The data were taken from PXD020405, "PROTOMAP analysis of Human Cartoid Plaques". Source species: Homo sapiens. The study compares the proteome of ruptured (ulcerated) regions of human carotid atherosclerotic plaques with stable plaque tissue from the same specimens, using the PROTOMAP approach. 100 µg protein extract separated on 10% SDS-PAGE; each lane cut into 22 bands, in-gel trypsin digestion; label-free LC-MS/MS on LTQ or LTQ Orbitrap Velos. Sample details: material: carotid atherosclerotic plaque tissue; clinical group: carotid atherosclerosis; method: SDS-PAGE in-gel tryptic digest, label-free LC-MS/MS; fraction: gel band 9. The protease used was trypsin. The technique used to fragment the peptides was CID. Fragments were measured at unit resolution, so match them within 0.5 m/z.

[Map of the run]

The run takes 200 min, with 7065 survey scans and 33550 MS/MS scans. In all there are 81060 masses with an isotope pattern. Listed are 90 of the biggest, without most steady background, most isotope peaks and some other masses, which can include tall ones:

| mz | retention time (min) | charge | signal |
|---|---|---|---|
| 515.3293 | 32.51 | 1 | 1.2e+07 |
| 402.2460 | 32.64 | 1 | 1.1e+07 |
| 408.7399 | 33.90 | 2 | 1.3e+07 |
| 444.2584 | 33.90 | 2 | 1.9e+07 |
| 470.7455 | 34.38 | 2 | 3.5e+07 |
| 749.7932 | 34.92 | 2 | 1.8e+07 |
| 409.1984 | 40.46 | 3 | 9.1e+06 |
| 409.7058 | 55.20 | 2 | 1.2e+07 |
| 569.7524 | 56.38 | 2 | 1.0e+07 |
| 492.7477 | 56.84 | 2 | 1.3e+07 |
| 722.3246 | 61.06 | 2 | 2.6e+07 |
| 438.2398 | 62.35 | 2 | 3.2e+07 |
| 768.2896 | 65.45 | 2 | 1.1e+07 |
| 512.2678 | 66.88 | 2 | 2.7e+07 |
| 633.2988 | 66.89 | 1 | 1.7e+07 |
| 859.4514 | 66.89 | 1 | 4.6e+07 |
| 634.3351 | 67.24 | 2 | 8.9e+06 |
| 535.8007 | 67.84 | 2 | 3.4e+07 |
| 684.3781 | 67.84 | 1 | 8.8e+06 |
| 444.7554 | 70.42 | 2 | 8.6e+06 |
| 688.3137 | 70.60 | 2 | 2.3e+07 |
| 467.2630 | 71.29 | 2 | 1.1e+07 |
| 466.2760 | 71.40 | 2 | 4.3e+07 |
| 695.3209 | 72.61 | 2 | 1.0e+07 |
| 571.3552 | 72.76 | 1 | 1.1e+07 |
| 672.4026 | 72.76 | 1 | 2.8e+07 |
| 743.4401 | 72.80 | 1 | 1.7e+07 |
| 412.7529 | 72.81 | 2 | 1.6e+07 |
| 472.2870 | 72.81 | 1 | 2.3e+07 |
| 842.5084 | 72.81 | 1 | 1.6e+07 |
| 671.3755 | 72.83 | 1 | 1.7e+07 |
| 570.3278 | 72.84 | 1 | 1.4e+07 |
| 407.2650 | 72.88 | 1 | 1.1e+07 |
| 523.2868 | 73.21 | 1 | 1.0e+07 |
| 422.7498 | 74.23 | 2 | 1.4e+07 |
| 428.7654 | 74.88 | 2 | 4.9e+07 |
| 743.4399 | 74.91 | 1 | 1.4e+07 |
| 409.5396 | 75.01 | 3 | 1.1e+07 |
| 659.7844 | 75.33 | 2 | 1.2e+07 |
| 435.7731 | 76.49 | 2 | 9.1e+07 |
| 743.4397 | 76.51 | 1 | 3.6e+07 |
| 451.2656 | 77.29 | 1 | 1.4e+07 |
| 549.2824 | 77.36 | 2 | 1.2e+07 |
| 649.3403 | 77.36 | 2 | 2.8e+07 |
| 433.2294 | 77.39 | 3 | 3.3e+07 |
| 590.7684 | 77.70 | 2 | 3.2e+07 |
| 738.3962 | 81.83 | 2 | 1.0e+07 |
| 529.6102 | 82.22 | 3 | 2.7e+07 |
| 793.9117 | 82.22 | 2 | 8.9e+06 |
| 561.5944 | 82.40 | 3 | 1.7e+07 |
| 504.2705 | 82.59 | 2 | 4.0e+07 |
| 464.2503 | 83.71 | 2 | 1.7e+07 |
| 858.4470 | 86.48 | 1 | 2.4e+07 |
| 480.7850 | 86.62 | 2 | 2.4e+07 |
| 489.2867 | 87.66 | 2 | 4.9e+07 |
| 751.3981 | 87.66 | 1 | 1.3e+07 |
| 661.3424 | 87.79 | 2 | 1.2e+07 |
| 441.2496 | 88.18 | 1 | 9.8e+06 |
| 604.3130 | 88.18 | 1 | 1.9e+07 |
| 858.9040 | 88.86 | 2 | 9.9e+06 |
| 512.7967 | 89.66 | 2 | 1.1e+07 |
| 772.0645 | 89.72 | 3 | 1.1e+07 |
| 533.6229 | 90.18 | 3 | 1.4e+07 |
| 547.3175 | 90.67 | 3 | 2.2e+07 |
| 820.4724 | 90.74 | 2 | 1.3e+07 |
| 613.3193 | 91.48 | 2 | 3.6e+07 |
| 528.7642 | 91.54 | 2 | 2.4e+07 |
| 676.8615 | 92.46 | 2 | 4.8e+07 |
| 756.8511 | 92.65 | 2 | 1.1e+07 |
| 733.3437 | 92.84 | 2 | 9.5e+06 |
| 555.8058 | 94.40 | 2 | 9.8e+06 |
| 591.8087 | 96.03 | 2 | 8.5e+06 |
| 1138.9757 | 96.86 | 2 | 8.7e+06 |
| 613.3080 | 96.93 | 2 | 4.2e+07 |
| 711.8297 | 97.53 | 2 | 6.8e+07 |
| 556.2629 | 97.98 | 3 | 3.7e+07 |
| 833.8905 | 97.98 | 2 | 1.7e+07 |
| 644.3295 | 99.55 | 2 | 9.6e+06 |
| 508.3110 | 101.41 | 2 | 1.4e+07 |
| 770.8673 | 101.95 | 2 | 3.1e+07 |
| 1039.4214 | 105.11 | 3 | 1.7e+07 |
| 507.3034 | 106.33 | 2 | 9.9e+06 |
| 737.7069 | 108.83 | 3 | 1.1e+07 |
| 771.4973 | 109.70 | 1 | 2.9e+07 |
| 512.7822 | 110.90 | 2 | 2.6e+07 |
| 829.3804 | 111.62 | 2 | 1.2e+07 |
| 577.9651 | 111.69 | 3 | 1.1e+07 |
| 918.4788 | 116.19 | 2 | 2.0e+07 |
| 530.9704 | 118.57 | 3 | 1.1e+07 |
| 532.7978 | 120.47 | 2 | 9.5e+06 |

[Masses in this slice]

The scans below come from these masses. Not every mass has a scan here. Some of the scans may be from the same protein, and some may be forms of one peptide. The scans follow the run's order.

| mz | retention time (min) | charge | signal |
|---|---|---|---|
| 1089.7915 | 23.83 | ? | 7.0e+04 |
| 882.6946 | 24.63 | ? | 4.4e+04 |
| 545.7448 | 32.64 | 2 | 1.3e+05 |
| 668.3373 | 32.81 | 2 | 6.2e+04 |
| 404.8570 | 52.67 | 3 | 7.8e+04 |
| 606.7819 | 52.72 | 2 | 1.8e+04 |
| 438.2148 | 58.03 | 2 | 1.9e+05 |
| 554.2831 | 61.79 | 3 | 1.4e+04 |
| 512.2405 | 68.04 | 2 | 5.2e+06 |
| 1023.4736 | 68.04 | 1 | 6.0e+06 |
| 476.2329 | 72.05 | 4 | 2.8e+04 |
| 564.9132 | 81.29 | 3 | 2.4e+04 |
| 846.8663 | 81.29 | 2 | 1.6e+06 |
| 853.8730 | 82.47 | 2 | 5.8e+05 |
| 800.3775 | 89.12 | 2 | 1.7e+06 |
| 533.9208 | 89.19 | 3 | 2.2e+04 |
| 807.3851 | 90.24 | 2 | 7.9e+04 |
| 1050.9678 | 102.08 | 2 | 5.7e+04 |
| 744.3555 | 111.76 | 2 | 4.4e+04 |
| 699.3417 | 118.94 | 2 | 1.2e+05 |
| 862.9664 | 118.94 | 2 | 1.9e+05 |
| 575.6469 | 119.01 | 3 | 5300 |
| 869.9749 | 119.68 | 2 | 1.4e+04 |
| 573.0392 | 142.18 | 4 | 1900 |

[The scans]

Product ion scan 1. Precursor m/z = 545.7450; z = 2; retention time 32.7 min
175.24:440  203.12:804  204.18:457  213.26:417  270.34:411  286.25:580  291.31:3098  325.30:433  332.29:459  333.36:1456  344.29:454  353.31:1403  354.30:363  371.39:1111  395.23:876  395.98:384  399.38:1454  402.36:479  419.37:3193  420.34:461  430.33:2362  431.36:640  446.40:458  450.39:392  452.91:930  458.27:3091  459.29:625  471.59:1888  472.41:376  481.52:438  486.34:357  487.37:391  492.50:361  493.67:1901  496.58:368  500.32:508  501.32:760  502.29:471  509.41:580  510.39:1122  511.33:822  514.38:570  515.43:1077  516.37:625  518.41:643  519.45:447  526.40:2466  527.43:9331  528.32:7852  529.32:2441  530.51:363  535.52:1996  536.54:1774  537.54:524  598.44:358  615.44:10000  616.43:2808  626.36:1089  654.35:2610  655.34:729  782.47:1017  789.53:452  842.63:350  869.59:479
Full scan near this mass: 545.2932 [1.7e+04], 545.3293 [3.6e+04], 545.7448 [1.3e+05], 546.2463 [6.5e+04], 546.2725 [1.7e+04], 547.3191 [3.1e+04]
Rank 1: EGDC(pam)PVQSGK [fairly high]
Marked peaks: 291.31 [y3], 419.37 [y4], 518.41 [y5], 615.44 [y6], 789.53 [y7], 395.23 [y7++], 452.91 [y8++], 402.36 [y4-NH3], 500.32 [y5-H2O], 501.32 [y5-NH3], 598.44 [y6-NH3], 458.27 [b4-H2O], 654.35 [b6-H2O], 782.47 [b7-H2O], 869.59 [b8-H2O], 420.34 [y4 M+1], 459.29 [b4-H2O M+1], 616.43 [y6 M+1], 655.34 [b6-H2O M+1]

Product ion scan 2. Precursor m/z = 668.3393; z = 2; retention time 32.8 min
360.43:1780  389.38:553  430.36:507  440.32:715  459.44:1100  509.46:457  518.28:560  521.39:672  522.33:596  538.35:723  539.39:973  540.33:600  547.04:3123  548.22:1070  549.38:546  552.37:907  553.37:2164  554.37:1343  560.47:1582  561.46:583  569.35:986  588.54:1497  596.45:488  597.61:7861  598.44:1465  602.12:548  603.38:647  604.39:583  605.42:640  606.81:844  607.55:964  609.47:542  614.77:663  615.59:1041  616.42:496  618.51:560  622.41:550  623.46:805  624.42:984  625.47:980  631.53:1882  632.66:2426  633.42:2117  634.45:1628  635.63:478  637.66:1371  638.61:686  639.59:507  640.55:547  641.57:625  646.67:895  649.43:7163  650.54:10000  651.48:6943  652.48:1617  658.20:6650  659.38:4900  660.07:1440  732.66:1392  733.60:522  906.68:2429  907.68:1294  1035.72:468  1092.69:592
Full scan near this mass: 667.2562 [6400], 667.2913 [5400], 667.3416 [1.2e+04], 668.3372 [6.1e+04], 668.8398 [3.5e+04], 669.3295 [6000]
Rank 1: AATGEC(pam)TATVGKR [fairly high]
Marked peaks: 360.43 [y3], 459.44 [y4], 560.47 [y5], 631.53 [y6], 732.66 [y7], 906.68 [y8], 1035.72 [y9], 1092.69 [y10], 547.04 [y10++], 597.61 [y11++], 430.36 [b5], 604.39 [b6], 561.46 [y5 M+1], 733.60 [y7 M+1], 907.68 [y8 M+1]

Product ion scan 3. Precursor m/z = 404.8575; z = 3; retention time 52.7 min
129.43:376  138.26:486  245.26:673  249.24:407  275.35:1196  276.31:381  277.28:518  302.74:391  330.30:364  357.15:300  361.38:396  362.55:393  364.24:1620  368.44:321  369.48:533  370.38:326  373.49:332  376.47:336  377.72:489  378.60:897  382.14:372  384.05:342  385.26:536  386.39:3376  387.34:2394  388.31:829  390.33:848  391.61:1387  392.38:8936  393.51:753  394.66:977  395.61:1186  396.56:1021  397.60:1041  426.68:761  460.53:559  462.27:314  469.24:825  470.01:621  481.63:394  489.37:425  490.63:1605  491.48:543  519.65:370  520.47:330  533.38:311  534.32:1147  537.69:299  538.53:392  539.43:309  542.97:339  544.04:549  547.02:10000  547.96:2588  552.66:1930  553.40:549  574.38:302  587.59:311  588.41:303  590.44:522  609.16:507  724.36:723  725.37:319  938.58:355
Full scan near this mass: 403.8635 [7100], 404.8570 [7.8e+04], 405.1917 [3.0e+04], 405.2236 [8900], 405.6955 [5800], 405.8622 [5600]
Rank 1: QM(ox)NYSSLPEK [low]
Marked peaks: 542.97 [y9++], 390.33 [b3], 553.40 [b4], 364.24 [b6++]

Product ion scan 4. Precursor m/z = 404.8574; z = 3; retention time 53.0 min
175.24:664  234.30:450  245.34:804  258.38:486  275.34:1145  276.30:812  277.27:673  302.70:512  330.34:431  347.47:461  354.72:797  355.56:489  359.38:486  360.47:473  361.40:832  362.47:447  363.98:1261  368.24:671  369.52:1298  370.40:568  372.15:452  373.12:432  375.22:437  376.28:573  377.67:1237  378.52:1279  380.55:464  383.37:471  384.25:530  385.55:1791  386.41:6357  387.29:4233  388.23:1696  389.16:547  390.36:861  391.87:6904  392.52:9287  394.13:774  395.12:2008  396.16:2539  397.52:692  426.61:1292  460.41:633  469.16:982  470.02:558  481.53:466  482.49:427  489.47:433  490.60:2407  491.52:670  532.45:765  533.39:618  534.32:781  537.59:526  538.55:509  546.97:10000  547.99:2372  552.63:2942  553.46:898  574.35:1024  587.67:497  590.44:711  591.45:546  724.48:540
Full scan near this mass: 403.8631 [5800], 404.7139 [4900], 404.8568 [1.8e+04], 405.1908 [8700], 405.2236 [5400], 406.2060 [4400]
Rank 1: QM(ox)NYSSLPEK [fairly high]
Marked peaks: 390.36 [b3]

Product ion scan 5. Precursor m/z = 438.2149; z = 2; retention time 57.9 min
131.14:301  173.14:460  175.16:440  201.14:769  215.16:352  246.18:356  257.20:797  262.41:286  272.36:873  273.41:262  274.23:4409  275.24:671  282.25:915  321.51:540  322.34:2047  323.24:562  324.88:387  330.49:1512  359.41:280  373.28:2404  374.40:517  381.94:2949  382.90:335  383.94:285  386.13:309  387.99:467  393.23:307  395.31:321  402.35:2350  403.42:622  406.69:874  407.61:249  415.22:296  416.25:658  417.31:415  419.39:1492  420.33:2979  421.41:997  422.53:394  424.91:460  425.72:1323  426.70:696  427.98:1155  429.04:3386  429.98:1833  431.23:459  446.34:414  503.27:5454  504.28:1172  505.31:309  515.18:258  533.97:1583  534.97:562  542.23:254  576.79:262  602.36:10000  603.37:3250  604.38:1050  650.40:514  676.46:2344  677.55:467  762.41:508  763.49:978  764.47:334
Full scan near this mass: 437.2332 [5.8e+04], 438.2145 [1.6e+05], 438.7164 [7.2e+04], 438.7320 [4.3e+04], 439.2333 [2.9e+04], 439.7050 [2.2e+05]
Rank 1: IC(cam)VGC(pam)PR [fairly high]
Marked peaks: 175.16 [y1], 272.36 [y2], 446.34 [y3], 503.27 [y4], 602.36 [y5], 762.41 [y6], 381.94 [y6++], 274.23 [b2], 373.28 [b3], 604.38 [b5], 246.18 [a2], 429.04 [precursor-H2O++], 374.40 [b3 M+1], 504.28 [y4 M+1], 603.37 [y5 M+1]

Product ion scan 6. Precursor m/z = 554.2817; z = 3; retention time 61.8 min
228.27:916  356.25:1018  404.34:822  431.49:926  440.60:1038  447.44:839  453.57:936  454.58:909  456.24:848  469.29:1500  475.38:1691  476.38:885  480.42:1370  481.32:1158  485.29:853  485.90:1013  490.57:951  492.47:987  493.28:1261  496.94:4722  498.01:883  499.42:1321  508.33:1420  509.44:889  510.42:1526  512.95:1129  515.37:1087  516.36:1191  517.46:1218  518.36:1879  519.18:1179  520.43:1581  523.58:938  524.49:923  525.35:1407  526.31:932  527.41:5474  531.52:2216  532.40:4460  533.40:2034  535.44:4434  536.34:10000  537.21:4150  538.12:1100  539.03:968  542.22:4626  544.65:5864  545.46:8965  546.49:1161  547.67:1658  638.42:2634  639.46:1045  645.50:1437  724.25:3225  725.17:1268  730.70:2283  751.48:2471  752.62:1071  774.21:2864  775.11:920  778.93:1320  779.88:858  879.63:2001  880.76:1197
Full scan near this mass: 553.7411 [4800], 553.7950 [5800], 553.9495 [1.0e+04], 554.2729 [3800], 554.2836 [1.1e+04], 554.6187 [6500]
Rank 1: unassigned

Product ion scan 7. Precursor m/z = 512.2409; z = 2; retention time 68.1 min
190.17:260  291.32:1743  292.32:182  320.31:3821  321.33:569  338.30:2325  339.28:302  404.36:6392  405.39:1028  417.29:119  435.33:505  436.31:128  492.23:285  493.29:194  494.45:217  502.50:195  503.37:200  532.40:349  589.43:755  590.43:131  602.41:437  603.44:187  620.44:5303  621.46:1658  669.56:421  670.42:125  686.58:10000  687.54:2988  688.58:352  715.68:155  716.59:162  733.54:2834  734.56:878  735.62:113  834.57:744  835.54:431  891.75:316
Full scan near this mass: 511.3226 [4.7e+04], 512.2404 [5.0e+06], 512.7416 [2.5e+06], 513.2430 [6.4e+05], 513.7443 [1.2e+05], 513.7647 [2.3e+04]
Rank 1: (ac)-M(ox)EGRGPYR [fairly high]
Marked peaks: 338.30 [y2], 435.33 [y3], 492.23 [y4], 834.57 [y7], 190.17 [b1], 532.40 [b4], 589.43 [b5], 686.58 [b6], 320.31 [y2-H2O], 291.32 [a2], 503.37 [precursor-H2O++], 436.31 [y3 M+1], 590.43 [b5 M+1], 687.54 [b6 M+1], 835.54 [y7 M+1]

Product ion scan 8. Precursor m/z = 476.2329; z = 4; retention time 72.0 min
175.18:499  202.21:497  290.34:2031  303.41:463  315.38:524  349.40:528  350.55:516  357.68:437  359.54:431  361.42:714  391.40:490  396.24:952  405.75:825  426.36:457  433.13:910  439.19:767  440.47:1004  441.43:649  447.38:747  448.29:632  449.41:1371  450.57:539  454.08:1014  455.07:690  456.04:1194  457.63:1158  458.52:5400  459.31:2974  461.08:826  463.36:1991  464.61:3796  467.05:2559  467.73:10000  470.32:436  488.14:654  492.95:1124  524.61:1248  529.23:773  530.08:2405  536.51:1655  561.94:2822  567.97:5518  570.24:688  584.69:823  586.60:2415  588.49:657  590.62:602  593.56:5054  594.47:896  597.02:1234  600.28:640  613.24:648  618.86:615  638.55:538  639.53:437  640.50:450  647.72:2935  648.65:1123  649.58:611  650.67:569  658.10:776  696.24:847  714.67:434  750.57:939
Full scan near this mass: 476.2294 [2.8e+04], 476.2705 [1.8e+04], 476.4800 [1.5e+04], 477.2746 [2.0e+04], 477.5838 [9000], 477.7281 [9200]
Rank 1: NSLC(cam)IENSC(pam)IAAHDKR [very low]
Marked peaks: 175.18 [y1], 405.75 [y7++], 492.95 [y8++], 536.51 [y9++], 593.56 [y10++], 530.08 [y13+++], 567.97 [y14+++], 202.21 [b2], 570.24 [b5-H2O]

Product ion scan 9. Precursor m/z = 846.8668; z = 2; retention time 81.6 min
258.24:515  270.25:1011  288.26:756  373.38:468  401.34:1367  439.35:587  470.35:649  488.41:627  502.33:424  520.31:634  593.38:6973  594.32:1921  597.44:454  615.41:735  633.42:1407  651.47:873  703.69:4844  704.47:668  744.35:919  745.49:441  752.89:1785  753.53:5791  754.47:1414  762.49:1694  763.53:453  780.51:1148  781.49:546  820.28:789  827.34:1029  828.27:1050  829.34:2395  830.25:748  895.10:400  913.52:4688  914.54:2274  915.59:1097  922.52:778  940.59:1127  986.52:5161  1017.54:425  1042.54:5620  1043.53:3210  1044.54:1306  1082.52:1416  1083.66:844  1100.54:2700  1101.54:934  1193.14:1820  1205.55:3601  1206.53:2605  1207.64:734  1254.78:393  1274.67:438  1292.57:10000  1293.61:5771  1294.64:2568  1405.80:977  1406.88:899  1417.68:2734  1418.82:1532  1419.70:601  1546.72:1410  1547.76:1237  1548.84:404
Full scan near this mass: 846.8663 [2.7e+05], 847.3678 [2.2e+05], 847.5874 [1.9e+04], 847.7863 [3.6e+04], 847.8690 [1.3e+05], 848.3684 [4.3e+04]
Rank 1: STVISYEC(cam)C(cam)PGYEK [high]
Marked peaks: 439.35 [y3], 593.38 [y5], 753.53 [y6], 913.52 [y7], 1042.54 [y8], 1205.55 [y9], 1292.57 [y10], 1405.80 [y11], 703.69 [y11++], 752.89 [y12++], 288.26 [b3], 401.34 [b4], 488.41 [b5], 651.47 [b6], 780.51 [b7], 940.59 [b8], 1100.54 [b9], 1254.78 [b11], 1417.68 [b12], 1546.72 [b13], 258.24 [y2-H2O], 1274.67 [y10-H2O], 270.25 [b3-H2O], 470.35 [b5-H2O], 633.42 [b6-H2O], 762.49 [b7-H2O], 922.52 [b8-H2O], 1082.52 [b9-H2O], 373.38 [a4], 594.32 [y5 M+1], 754.47 [y6 M+1], 763.53 [b7-H2O M+1], 781.49 [b7 M+1], 914.54 [y7 M+1], 1043.53 [y8 M+1], 1083.66 [b9-H2O M+1], 1101.54 [b9 M+1], 1206.53 [y9 M+1], 1293.61 [y10 M+1], 1406.88 [y11 M+1], 1418.82 [b12 M+1], 1547.76 [b13 M+1]

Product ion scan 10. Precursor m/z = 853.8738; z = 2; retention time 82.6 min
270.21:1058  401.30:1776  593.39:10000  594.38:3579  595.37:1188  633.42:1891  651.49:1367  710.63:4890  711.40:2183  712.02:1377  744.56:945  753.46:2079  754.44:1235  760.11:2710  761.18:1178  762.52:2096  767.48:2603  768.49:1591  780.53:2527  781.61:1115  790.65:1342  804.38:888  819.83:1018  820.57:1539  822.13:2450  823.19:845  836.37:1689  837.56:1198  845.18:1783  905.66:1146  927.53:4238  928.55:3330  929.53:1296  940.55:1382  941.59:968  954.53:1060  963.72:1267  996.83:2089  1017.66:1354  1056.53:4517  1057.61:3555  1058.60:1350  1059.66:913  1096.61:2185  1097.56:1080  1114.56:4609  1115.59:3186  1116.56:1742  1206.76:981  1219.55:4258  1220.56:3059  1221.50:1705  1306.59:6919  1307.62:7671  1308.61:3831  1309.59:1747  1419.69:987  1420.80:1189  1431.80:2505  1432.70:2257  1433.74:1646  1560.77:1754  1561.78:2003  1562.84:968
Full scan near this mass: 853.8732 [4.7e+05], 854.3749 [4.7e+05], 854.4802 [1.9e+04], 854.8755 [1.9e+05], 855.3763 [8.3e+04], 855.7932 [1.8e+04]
Compared with scan 9, this peptide measures about 14.01 Da heavier. The peaks in common include scan 9's b4, b6, b7, b8 and y5. Shifted by that mass: scan 9's b9 to 1114.56, b12 to 1431.80, b13 to 1560.77, y6 to 767.48, y7 to 927.53.
Rank 1: STVISYEC(cam)C(pam)PGYEK [fairly high]
Marked peaks: 593.39 [y5], 767.48 [y6], 927.53 [y7], 1056.53 [y8], 1219.55 [y9], 1306.59 [y10], 1419.69 [y11], 710.63 [y11++], 760.11 [y12++], 401.30 [b4], 651.49 [b6], 780.53 [b7], 940.55 [b8], 1114.56 [b9], 1431.80 [b12], 1560.77 [b13], 270.21 [b3-H2O], 633.42 [b6-H2O], 762.52 [b7-H2O], 1096.61 [b9-H2O], 845.18 [precursor-H2O++], 594.38 [y5 M+1], 768.49 [y6 M+1], 781.61 [b7 M+1], 941.59 [b8 M+1], 1057.61 [y8 M+1], 1097.56 [b9-H2O M+1], 1115.59 [b9 M+1], 1220.56 [y9 M+1], 1432.70 [b12 M+1], 1561.78 [b13 M+1]

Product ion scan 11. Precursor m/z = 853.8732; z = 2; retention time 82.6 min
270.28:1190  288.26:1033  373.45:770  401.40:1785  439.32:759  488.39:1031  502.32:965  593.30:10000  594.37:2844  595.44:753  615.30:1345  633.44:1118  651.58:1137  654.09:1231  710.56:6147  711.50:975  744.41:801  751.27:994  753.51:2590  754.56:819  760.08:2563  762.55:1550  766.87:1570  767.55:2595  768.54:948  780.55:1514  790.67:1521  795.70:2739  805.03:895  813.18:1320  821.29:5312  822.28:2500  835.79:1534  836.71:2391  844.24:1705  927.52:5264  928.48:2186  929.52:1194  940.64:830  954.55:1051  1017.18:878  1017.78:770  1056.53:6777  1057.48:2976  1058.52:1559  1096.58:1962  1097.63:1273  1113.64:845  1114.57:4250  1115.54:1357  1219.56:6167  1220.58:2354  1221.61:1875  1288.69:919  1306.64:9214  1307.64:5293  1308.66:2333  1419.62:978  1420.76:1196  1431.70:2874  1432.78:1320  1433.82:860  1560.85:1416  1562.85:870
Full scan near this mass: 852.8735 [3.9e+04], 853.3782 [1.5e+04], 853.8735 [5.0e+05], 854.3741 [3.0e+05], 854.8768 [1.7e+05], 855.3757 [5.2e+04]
The same precursor as scan 10 and at about the same time. A modification may sit on another residue here, which would move the fragments between the two sites. The peaks in common include scan 10's y5, y7, y8, y9, y10, y11, y11++ and y12++.
Rank 1: STVISYEC(pam)C(cam)PGYEK [fairly high]
Marked peaks: 439.32 [y3], 593.30 [y5], 753.51 [y6], 927.52 [y7], 1056.53 [y8], 1219.56 [y9], 1306.64 [y10], 654.09 [y10++], 1419.62 [y11], 710.56 [y11++], 760.08 [y12++], 288.26 [b3], 401.40 [b4], 488.39 [b5], 651.58 [b6], 780.55 [b7], 954.55 [b8], 1114.57 [b9], 1431.70 [b12], 1560.85 [b13], 270.28 [b3-H2O], 633.44 [b6-H2O], 762.55 [b7-H2O], 1096.58 [b9-H2O], 373.45 [a4], 594.37 [y5 M+1], 754.56 [y6 M+1], 928.48 [y7 M+1], 1057.48 [y8 M+1], 1097.63 [b9-H2O M+1], 1115.54 [b9 M+1], 1220.58 [y9 M+1], 1307.64 [y10 M+1], 1432.78 [b12 M+1]

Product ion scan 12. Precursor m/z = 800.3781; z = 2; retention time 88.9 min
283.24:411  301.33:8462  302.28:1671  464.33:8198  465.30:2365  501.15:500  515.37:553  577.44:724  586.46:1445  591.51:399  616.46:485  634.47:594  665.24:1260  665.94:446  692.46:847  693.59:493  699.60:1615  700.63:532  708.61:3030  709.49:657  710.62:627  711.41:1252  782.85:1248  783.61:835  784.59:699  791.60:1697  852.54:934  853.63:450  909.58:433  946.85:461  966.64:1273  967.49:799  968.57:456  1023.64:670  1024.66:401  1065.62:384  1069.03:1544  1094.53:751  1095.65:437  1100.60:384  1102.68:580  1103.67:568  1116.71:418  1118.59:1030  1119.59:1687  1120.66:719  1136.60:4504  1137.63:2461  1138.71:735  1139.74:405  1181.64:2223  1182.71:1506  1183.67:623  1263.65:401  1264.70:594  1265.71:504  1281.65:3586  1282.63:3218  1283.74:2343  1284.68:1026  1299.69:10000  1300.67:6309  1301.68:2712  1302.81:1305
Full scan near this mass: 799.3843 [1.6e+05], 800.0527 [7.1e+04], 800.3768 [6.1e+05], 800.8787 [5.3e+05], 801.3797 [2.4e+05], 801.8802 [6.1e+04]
Rank 1: IASFSQNC(cam)DIYPGK [high]
Marked peaks: 301.33 [y3], 464.33 [y4], 577.44 [y5], 692.46 [y6], 852.54 [y7], 966.64 [y8], 1094.53 [y9], 1181.64 [y10], 591.51 [y10++], 665.24 [y11++], 708.61 [y12++], 634.47 [b6], 1023.64 [b9], 1136.60 [b10], 1299.69 [b11], 283.24 [y3-H2O], 699.60 [y12-H2O++], 616.46 [b6-H2O], 1118.59 [b10-H2O], 1119.59 [b10-NH3], 1281.65 [b11-H2O], 791.60 [precursor-H2O++], 465.30 [y4 M+1], 693.59 [y6 M+1], 853.63 [y7 M+1], 967.49 [y8 M+1], 1024.66 [b9 M+1], 1095.65 [y9 M+1], 1120.66 [b10-NH3 M+1], 1137.63 [b10 M+1], 1182.71 [y10 M+1], 1282.63 [b11-H2O M+1], 1300.67 [b11 M+1]

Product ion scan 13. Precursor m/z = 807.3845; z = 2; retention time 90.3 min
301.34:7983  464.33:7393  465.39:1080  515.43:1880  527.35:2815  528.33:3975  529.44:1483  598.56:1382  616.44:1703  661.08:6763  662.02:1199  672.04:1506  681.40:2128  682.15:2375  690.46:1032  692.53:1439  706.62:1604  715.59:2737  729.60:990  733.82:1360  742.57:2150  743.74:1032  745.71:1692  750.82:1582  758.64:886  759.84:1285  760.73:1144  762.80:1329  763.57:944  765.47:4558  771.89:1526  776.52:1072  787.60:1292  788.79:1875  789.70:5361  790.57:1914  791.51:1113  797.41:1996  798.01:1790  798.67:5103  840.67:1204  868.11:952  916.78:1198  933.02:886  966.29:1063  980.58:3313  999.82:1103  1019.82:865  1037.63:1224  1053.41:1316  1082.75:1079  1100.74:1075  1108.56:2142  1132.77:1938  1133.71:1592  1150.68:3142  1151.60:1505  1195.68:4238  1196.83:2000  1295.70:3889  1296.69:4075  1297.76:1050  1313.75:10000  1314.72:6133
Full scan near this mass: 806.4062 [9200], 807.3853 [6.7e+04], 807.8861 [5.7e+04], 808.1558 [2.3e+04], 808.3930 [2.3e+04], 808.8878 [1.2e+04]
Against scan 12, this peptide measures about 14.01 Da heavier. Recurring here: scan 12's y3, y4 and y6. Moved by the same mass: that scan's b9 to 1037.63, b10 to 1150.68, b11 to 1313.75, y8 to 980.58, y9 to 1108.56.
Rank 1: IASFSQNC(pam)DIYPGK [medium]
Marked peaks: 301.34 [y3], 464.33 [y4], 692.53 [y6], 980.58 [y8], 1108.56 [y9], 1195.68 [y10], 598.56 [y10++], 672.04 [y11++], 715.59 [y12++], 1037.63 [b9], 1150.68 [b10], 1313.75 [b11], 616.44 [b6-H2O], 1295.70 [b11-H2O], 1296.69 [b11-NH3], 798.67 [precursor-H2O++], 465.39 [y4 M+1], 1151.60 [b10 M+1], 1196.83 [y10 M+1], 1297.76 [b11-NH3 M+1], 1314.72 [b11 M+1]

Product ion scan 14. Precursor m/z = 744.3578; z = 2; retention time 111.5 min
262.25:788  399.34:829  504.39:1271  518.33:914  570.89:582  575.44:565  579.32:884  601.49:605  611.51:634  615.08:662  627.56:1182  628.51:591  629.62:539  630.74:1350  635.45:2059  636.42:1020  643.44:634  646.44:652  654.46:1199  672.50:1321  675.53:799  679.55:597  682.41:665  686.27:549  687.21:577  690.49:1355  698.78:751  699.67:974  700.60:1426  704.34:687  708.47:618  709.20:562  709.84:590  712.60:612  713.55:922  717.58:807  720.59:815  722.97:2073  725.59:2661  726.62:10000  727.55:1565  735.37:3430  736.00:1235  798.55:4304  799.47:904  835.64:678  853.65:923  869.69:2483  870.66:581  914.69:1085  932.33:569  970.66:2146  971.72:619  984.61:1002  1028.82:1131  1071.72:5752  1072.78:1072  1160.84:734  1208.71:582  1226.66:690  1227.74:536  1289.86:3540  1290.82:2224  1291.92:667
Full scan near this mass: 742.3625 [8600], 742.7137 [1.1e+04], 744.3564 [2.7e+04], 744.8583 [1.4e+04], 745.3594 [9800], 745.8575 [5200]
Rank 1: unidentified

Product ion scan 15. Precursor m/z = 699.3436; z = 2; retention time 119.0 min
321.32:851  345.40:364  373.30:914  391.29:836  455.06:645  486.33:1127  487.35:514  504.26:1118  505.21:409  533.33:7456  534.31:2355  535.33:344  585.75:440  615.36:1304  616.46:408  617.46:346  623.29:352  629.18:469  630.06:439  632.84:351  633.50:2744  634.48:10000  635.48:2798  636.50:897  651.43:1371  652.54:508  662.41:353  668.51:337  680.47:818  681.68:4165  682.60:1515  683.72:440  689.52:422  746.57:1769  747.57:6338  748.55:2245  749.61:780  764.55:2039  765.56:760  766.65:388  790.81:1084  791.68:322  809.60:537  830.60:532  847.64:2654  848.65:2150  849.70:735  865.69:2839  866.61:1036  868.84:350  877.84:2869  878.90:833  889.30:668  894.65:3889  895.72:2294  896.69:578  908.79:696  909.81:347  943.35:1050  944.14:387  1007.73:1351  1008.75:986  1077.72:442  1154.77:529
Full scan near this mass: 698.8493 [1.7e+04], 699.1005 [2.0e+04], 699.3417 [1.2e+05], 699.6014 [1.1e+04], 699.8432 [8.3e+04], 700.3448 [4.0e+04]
Rank 1: ENFLFLTPDC(pam)K [medium]
Marked peaks: 321.32 [y2], 533.33 [y4], 634.48 [y5], 747.57 [y6], 894.65 [y7], 1007.73 [y8], 1154.77 [y9], 391.29 [b3], 651.43 [b5], 764.55 [b6], 865.69 [b7], 1077.72 [b9], 373.30 [b3-H2O], 486.33 [b4-H2O], 633.50 [b5-H2O], 746.57 [b6-H2O], 847.64 [b7-H2O], 534.31 [y4 M+1], 635.48 [y5 M+1], 652.54 [b5 M+1], 748.55 [y6 M+1], 765.56 [b6 M+1], 866.61 [b7 M+1], 895.72 [y7 M+1], 1008.75 [y8 M+1]

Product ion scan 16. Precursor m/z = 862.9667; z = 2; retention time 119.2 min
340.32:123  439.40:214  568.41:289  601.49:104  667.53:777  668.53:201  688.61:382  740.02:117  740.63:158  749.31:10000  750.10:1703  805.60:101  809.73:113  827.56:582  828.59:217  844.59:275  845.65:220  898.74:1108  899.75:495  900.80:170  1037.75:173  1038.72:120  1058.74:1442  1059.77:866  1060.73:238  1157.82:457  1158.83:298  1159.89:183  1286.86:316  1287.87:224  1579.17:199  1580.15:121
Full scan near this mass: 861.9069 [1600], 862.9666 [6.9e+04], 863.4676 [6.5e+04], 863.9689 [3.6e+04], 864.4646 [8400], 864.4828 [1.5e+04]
Rank 1: DIPIEVC(cam)PISNQVLK [high]
Marked peaks: 601.49 [y5], 688.61 [y6], 898.74 [y8], 1058.74 [y9], 1157.82 [y10], 1286.86 [y11], 749.31 [y13++], 439.40 [b4], 568.41 [b5], 667.53 [b6], 827.56 [b7], 1037.75 [b9], 668.53 [b6 M+1], 828.59 [b7 M+1], 899.75 [y8 M+1], 1038.72 [b9 M+1], 1059.77 [y9 M+1], 1158.83 [y10 M+1], 1287.87 [y11 M+1]

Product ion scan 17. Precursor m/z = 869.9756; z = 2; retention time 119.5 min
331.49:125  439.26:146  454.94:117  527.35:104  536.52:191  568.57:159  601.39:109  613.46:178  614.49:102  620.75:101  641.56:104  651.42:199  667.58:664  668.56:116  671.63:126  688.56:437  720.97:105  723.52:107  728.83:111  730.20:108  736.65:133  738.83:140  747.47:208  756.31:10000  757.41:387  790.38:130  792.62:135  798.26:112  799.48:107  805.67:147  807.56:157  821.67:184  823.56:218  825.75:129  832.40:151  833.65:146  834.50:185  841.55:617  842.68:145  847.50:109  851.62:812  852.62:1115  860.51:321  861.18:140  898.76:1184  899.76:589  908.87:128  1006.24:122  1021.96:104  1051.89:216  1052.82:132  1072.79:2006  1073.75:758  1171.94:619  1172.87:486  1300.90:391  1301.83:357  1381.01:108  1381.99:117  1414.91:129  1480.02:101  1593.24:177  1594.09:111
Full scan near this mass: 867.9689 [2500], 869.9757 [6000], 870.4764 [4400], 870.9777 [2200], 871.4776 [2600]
Against scan 16, the neutral mass is about 14.02 Da heavier. Shared peaks include that scan's b6, y6 and y8. Shifted by that mass: scan 16's b7 to 841.55, b9 to 1051.89, y9 to 1072.79, y10 to 1171.94, y11 to 1300.90.
Rank 1: DIPIEVC(pam)PISNQVLK [fairly high]
Marked peaks: 688.56 [y6], 898.76 [y8], 1072.79 [y9], 1171.94 [y10], 1300.90 [y11], 756.31 [y13++], 667.58 [b6], 841.55 [b7], 1051.89 [b9], 823.56 [b7-H2O], 668.56 [b6 M+1], 842.68 [b7 M+1], 899.76 [y8 M+1], 1052.82 [b9 M+1], 1073.75 [y9 M+1], 1172.87 [y10 M+1], 1301.83 [y11 M+1]

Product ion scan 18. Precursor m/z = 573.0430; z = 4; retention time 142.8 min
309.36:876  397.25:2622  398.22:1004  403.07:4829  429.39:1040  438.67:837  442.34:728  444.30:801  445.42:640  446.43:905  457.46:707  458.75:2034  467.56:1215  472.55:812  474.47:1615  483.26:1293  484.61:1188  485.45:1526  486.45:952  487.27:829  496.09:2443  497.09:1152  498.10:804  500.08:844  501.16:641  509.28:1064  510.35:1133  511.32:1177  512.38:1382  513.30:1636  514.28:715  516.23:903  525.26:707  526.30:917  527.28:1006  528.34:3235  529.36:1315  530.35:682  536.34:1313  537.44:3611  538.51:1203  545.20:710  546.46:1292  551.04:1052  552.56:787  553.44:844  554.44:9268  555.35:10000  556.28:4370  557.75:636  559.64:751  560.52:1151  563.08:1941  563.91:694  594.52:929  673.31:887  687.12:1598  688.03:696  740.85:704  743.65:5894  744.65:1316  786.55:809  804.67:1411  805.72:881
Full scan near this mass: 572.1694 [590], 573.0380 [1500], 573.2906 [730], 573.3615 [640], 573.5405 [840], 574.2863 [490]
Rank 1: MSETVPAASASAGVAAMEKLPTK(ac) [very low]; alternatively (ac)-MSETVPAASASAGVAAMEKLPTK [very low]; alternatively MSETVPAASASAGVAAMEK(ac)LPTK [very low]
Marked peaks, taking the likeliest candidate: none

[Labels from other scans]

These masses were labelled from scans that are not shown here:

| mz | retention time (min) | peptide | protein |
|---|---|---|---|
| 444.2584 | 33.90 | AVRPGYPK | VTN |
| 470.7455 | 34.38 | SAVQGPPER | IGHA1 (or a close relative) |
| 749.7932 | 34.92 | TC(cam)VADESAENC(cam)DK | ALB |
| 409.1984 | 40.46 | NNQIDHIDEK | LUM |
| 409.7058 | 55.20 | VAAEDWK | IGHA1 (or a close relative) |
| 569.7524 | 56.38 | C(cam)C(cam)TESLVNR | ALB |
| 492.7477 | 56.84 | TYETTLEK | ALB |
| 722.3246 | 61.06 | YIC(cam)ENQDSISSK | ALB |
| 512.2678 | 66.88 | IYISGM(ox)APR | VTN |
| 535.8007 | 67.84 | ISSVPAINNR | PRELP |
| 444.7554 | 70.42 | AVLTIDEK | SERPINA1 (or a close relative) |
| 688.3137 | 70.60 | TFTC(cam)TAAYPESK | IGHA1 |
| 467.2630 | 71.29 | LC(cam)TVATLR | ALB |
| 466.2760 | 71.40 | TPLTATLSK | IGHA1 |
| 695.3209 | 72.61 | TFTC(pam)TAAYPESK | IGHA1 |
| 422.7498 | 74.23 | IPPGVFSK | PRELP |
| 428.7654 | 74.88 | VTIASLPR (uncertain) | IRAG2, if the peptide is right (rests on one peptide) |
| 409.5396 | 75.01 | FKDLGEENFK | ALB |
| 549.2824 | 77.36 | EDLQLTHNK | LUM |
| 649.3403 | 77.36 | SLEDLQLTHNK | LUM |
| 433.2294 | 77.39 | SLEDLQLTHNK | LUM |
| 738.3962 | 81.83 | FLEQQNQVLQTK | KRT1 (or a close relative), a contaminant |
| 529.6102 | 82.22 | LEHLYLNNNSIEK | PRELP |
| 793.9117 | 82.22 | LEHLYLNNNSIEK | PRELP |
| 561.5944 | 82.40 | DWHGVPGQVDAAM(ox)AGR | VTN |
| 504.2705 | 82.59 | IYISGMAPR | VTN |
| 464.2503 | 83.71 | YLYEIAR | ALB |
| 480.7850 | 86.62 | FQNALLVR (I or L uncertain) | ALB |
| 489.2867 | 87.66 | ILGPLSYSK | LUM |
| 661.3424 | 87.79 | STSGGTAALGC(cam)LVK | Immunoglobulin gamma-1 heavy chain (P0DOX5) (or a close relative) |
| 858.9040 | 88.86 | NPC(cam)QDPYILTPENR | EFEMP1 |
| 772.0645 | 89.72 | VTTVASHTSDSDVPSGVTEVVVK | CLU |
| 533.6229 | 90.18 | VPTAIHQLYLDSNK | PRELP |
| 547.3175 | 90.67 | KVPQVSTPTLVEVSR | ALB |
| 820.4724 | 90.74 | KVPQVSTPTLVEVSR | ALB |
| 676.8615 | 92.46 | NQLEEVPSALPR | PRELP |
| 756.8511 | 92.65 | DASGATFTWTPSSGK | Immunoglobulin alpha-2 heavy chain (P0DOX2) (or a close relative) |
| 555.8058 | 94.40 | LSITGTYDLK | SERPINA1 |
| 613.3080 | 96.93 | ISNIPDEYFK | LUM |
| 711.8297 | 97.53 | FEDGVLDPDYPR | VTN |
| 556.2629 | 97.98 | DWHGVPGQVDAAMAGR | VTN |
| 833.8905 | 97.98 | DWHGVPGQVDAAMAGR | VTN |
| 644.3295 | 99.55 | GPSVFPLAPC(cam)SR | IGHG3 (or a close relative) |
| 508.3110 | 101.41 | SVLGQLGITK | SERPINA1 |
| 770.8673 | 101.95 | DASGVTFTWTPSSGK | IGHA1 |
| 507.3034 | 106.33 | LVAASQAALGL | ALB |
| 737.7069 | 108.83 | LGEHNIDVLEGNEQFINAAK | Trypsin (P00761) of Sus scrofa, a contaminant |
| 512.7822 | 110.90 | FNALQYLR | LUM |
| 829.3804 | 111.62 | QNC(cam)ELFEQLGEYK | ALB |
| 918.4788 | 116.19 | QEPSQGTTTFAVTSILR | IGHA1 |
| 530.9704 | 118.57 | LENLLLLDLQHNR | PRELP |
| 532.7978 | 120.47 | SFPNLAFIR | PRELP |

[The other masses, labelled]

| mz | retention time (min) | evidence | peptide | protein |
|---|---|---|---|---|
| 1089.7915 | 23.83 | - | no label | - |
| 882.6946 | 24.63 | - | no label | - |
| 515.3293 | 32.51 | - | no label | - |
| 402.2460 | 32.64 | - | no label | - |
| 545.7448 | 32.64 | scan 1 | EGDC(pam)PVQSGK | KNG1 |
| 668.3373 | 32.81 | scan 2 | AATGEC(pam)TATVGKR | KNG1 |
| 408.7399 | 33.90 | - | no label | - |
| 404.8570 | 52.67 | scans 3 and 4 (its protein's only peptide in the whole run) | QM(ox)NYSSLPEK | RAP2C (rests on one peptide) |
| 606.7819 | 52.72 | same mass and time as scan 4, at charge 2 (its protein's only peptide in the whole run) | QM(ox)NYSSLPEK | RAP2C (rests on one peptide) |
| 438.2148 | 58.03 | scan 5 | IC(cam)VGC(pam)PR | KNG1 |
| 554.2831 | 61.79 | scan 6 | no label | - |
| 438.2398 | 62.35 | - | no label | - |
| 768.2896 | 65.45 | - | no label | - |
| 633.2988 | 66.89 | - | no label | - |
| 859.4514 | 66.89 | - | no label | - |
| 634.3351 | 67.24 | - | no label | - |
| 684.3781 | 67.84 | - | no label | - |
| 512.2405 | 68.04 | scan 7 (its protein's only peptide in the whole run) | (ac)-M(ox)EGRGPYR | TNIP1 (rests on one peptide) |
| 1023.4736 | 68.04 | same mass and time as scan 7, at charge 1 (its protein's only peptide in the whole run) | (ac)-M(ox)EGRGPYR | TNIP1 (rests on one peptide) |
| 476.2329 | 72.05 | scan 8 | NSLC(cam)IENSC(pam)IAAHDKR (only a guess) | TGFBI, if the peptide is right |
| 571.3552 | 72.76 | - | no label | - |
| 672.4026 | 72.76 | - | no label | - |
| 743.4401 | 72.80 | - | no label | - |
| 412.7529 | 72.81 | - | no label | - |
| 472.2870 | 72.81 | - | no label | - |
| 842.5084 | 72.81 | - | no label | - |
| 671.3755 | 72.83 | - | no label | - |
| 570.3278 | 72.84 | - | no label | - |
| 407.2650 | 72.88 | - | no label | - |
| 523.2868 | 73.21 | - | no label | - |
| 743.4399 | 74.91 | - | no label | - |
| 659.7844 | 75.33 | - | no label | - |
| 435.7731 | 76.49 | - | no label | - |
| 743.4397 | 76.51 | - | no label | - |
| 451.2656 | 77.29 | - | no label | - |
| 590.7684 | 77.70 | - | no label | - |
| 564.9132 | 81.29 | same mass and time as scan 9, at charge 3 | STVISYEC(cam)C(cam)PGYEK | TGFBI |
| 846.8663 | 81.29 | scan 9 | STVISYEC(cam)C(cam)PGYEK | TGFBI |
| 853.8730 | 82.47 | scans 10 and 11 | STVISYEC(pam)C(cam)PGYEK | TGFBI |
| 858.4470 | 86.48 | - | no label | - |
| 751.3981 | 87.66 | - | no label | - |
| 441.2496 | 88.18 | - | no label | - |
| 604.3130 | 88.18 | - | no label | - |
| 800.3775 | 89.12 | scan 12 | IASFSQNC(cam)DIYPGK | KNG1 |
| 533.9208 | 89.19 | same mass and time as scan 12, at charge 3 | IASFSQNC(cam)DIYPGK | KNG1 |
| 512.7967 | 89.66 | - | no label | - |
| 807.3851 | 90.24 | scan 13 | IASFSQNC(pam)DIYPGK (uncertain) | KNG1, if the peptide is right |
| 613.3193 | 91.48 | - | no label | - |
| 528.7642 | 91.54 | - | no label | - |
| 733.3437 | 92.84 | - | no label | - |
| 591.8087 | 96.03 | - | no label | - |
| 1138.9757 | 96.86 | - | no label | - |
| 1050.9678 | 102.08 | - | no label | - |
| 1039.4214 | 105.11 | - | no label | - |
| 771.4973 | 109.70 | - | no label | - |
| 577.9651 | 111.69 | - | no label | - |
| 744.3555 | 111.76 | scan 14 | no label | - |
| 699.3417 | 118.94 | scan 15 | ENFLFLTPDC(pam)K (uncertain) | KNG1, if the peptide is right |
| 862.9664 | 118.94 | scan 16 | DIPIEVC(cam)PISNQVLK | ADA2 |
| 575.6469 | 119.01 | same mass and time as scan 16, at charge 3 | DIPIEVC(cam)PISNQVLK | ADA2 |
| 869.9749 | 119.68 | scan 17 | DIPIEVC(pam)PISNQVLK | ADA2 |
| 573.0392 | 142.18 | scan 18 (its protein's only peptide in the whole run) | MSETVPAASASAGVAAMEKLPTK(ac) (only a guess) | H1-6, if the peptide is right (rests on one peptide) |

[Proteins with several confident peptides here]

- Scans 1, 2, 5 and 12: 4 peptides of Kininogen-1 (KNG1, P01042). These scans cover residues 80-89, 102-114, 241-254 and 263-269 of its 644 residues. Scans 13 and 15 may belong here too.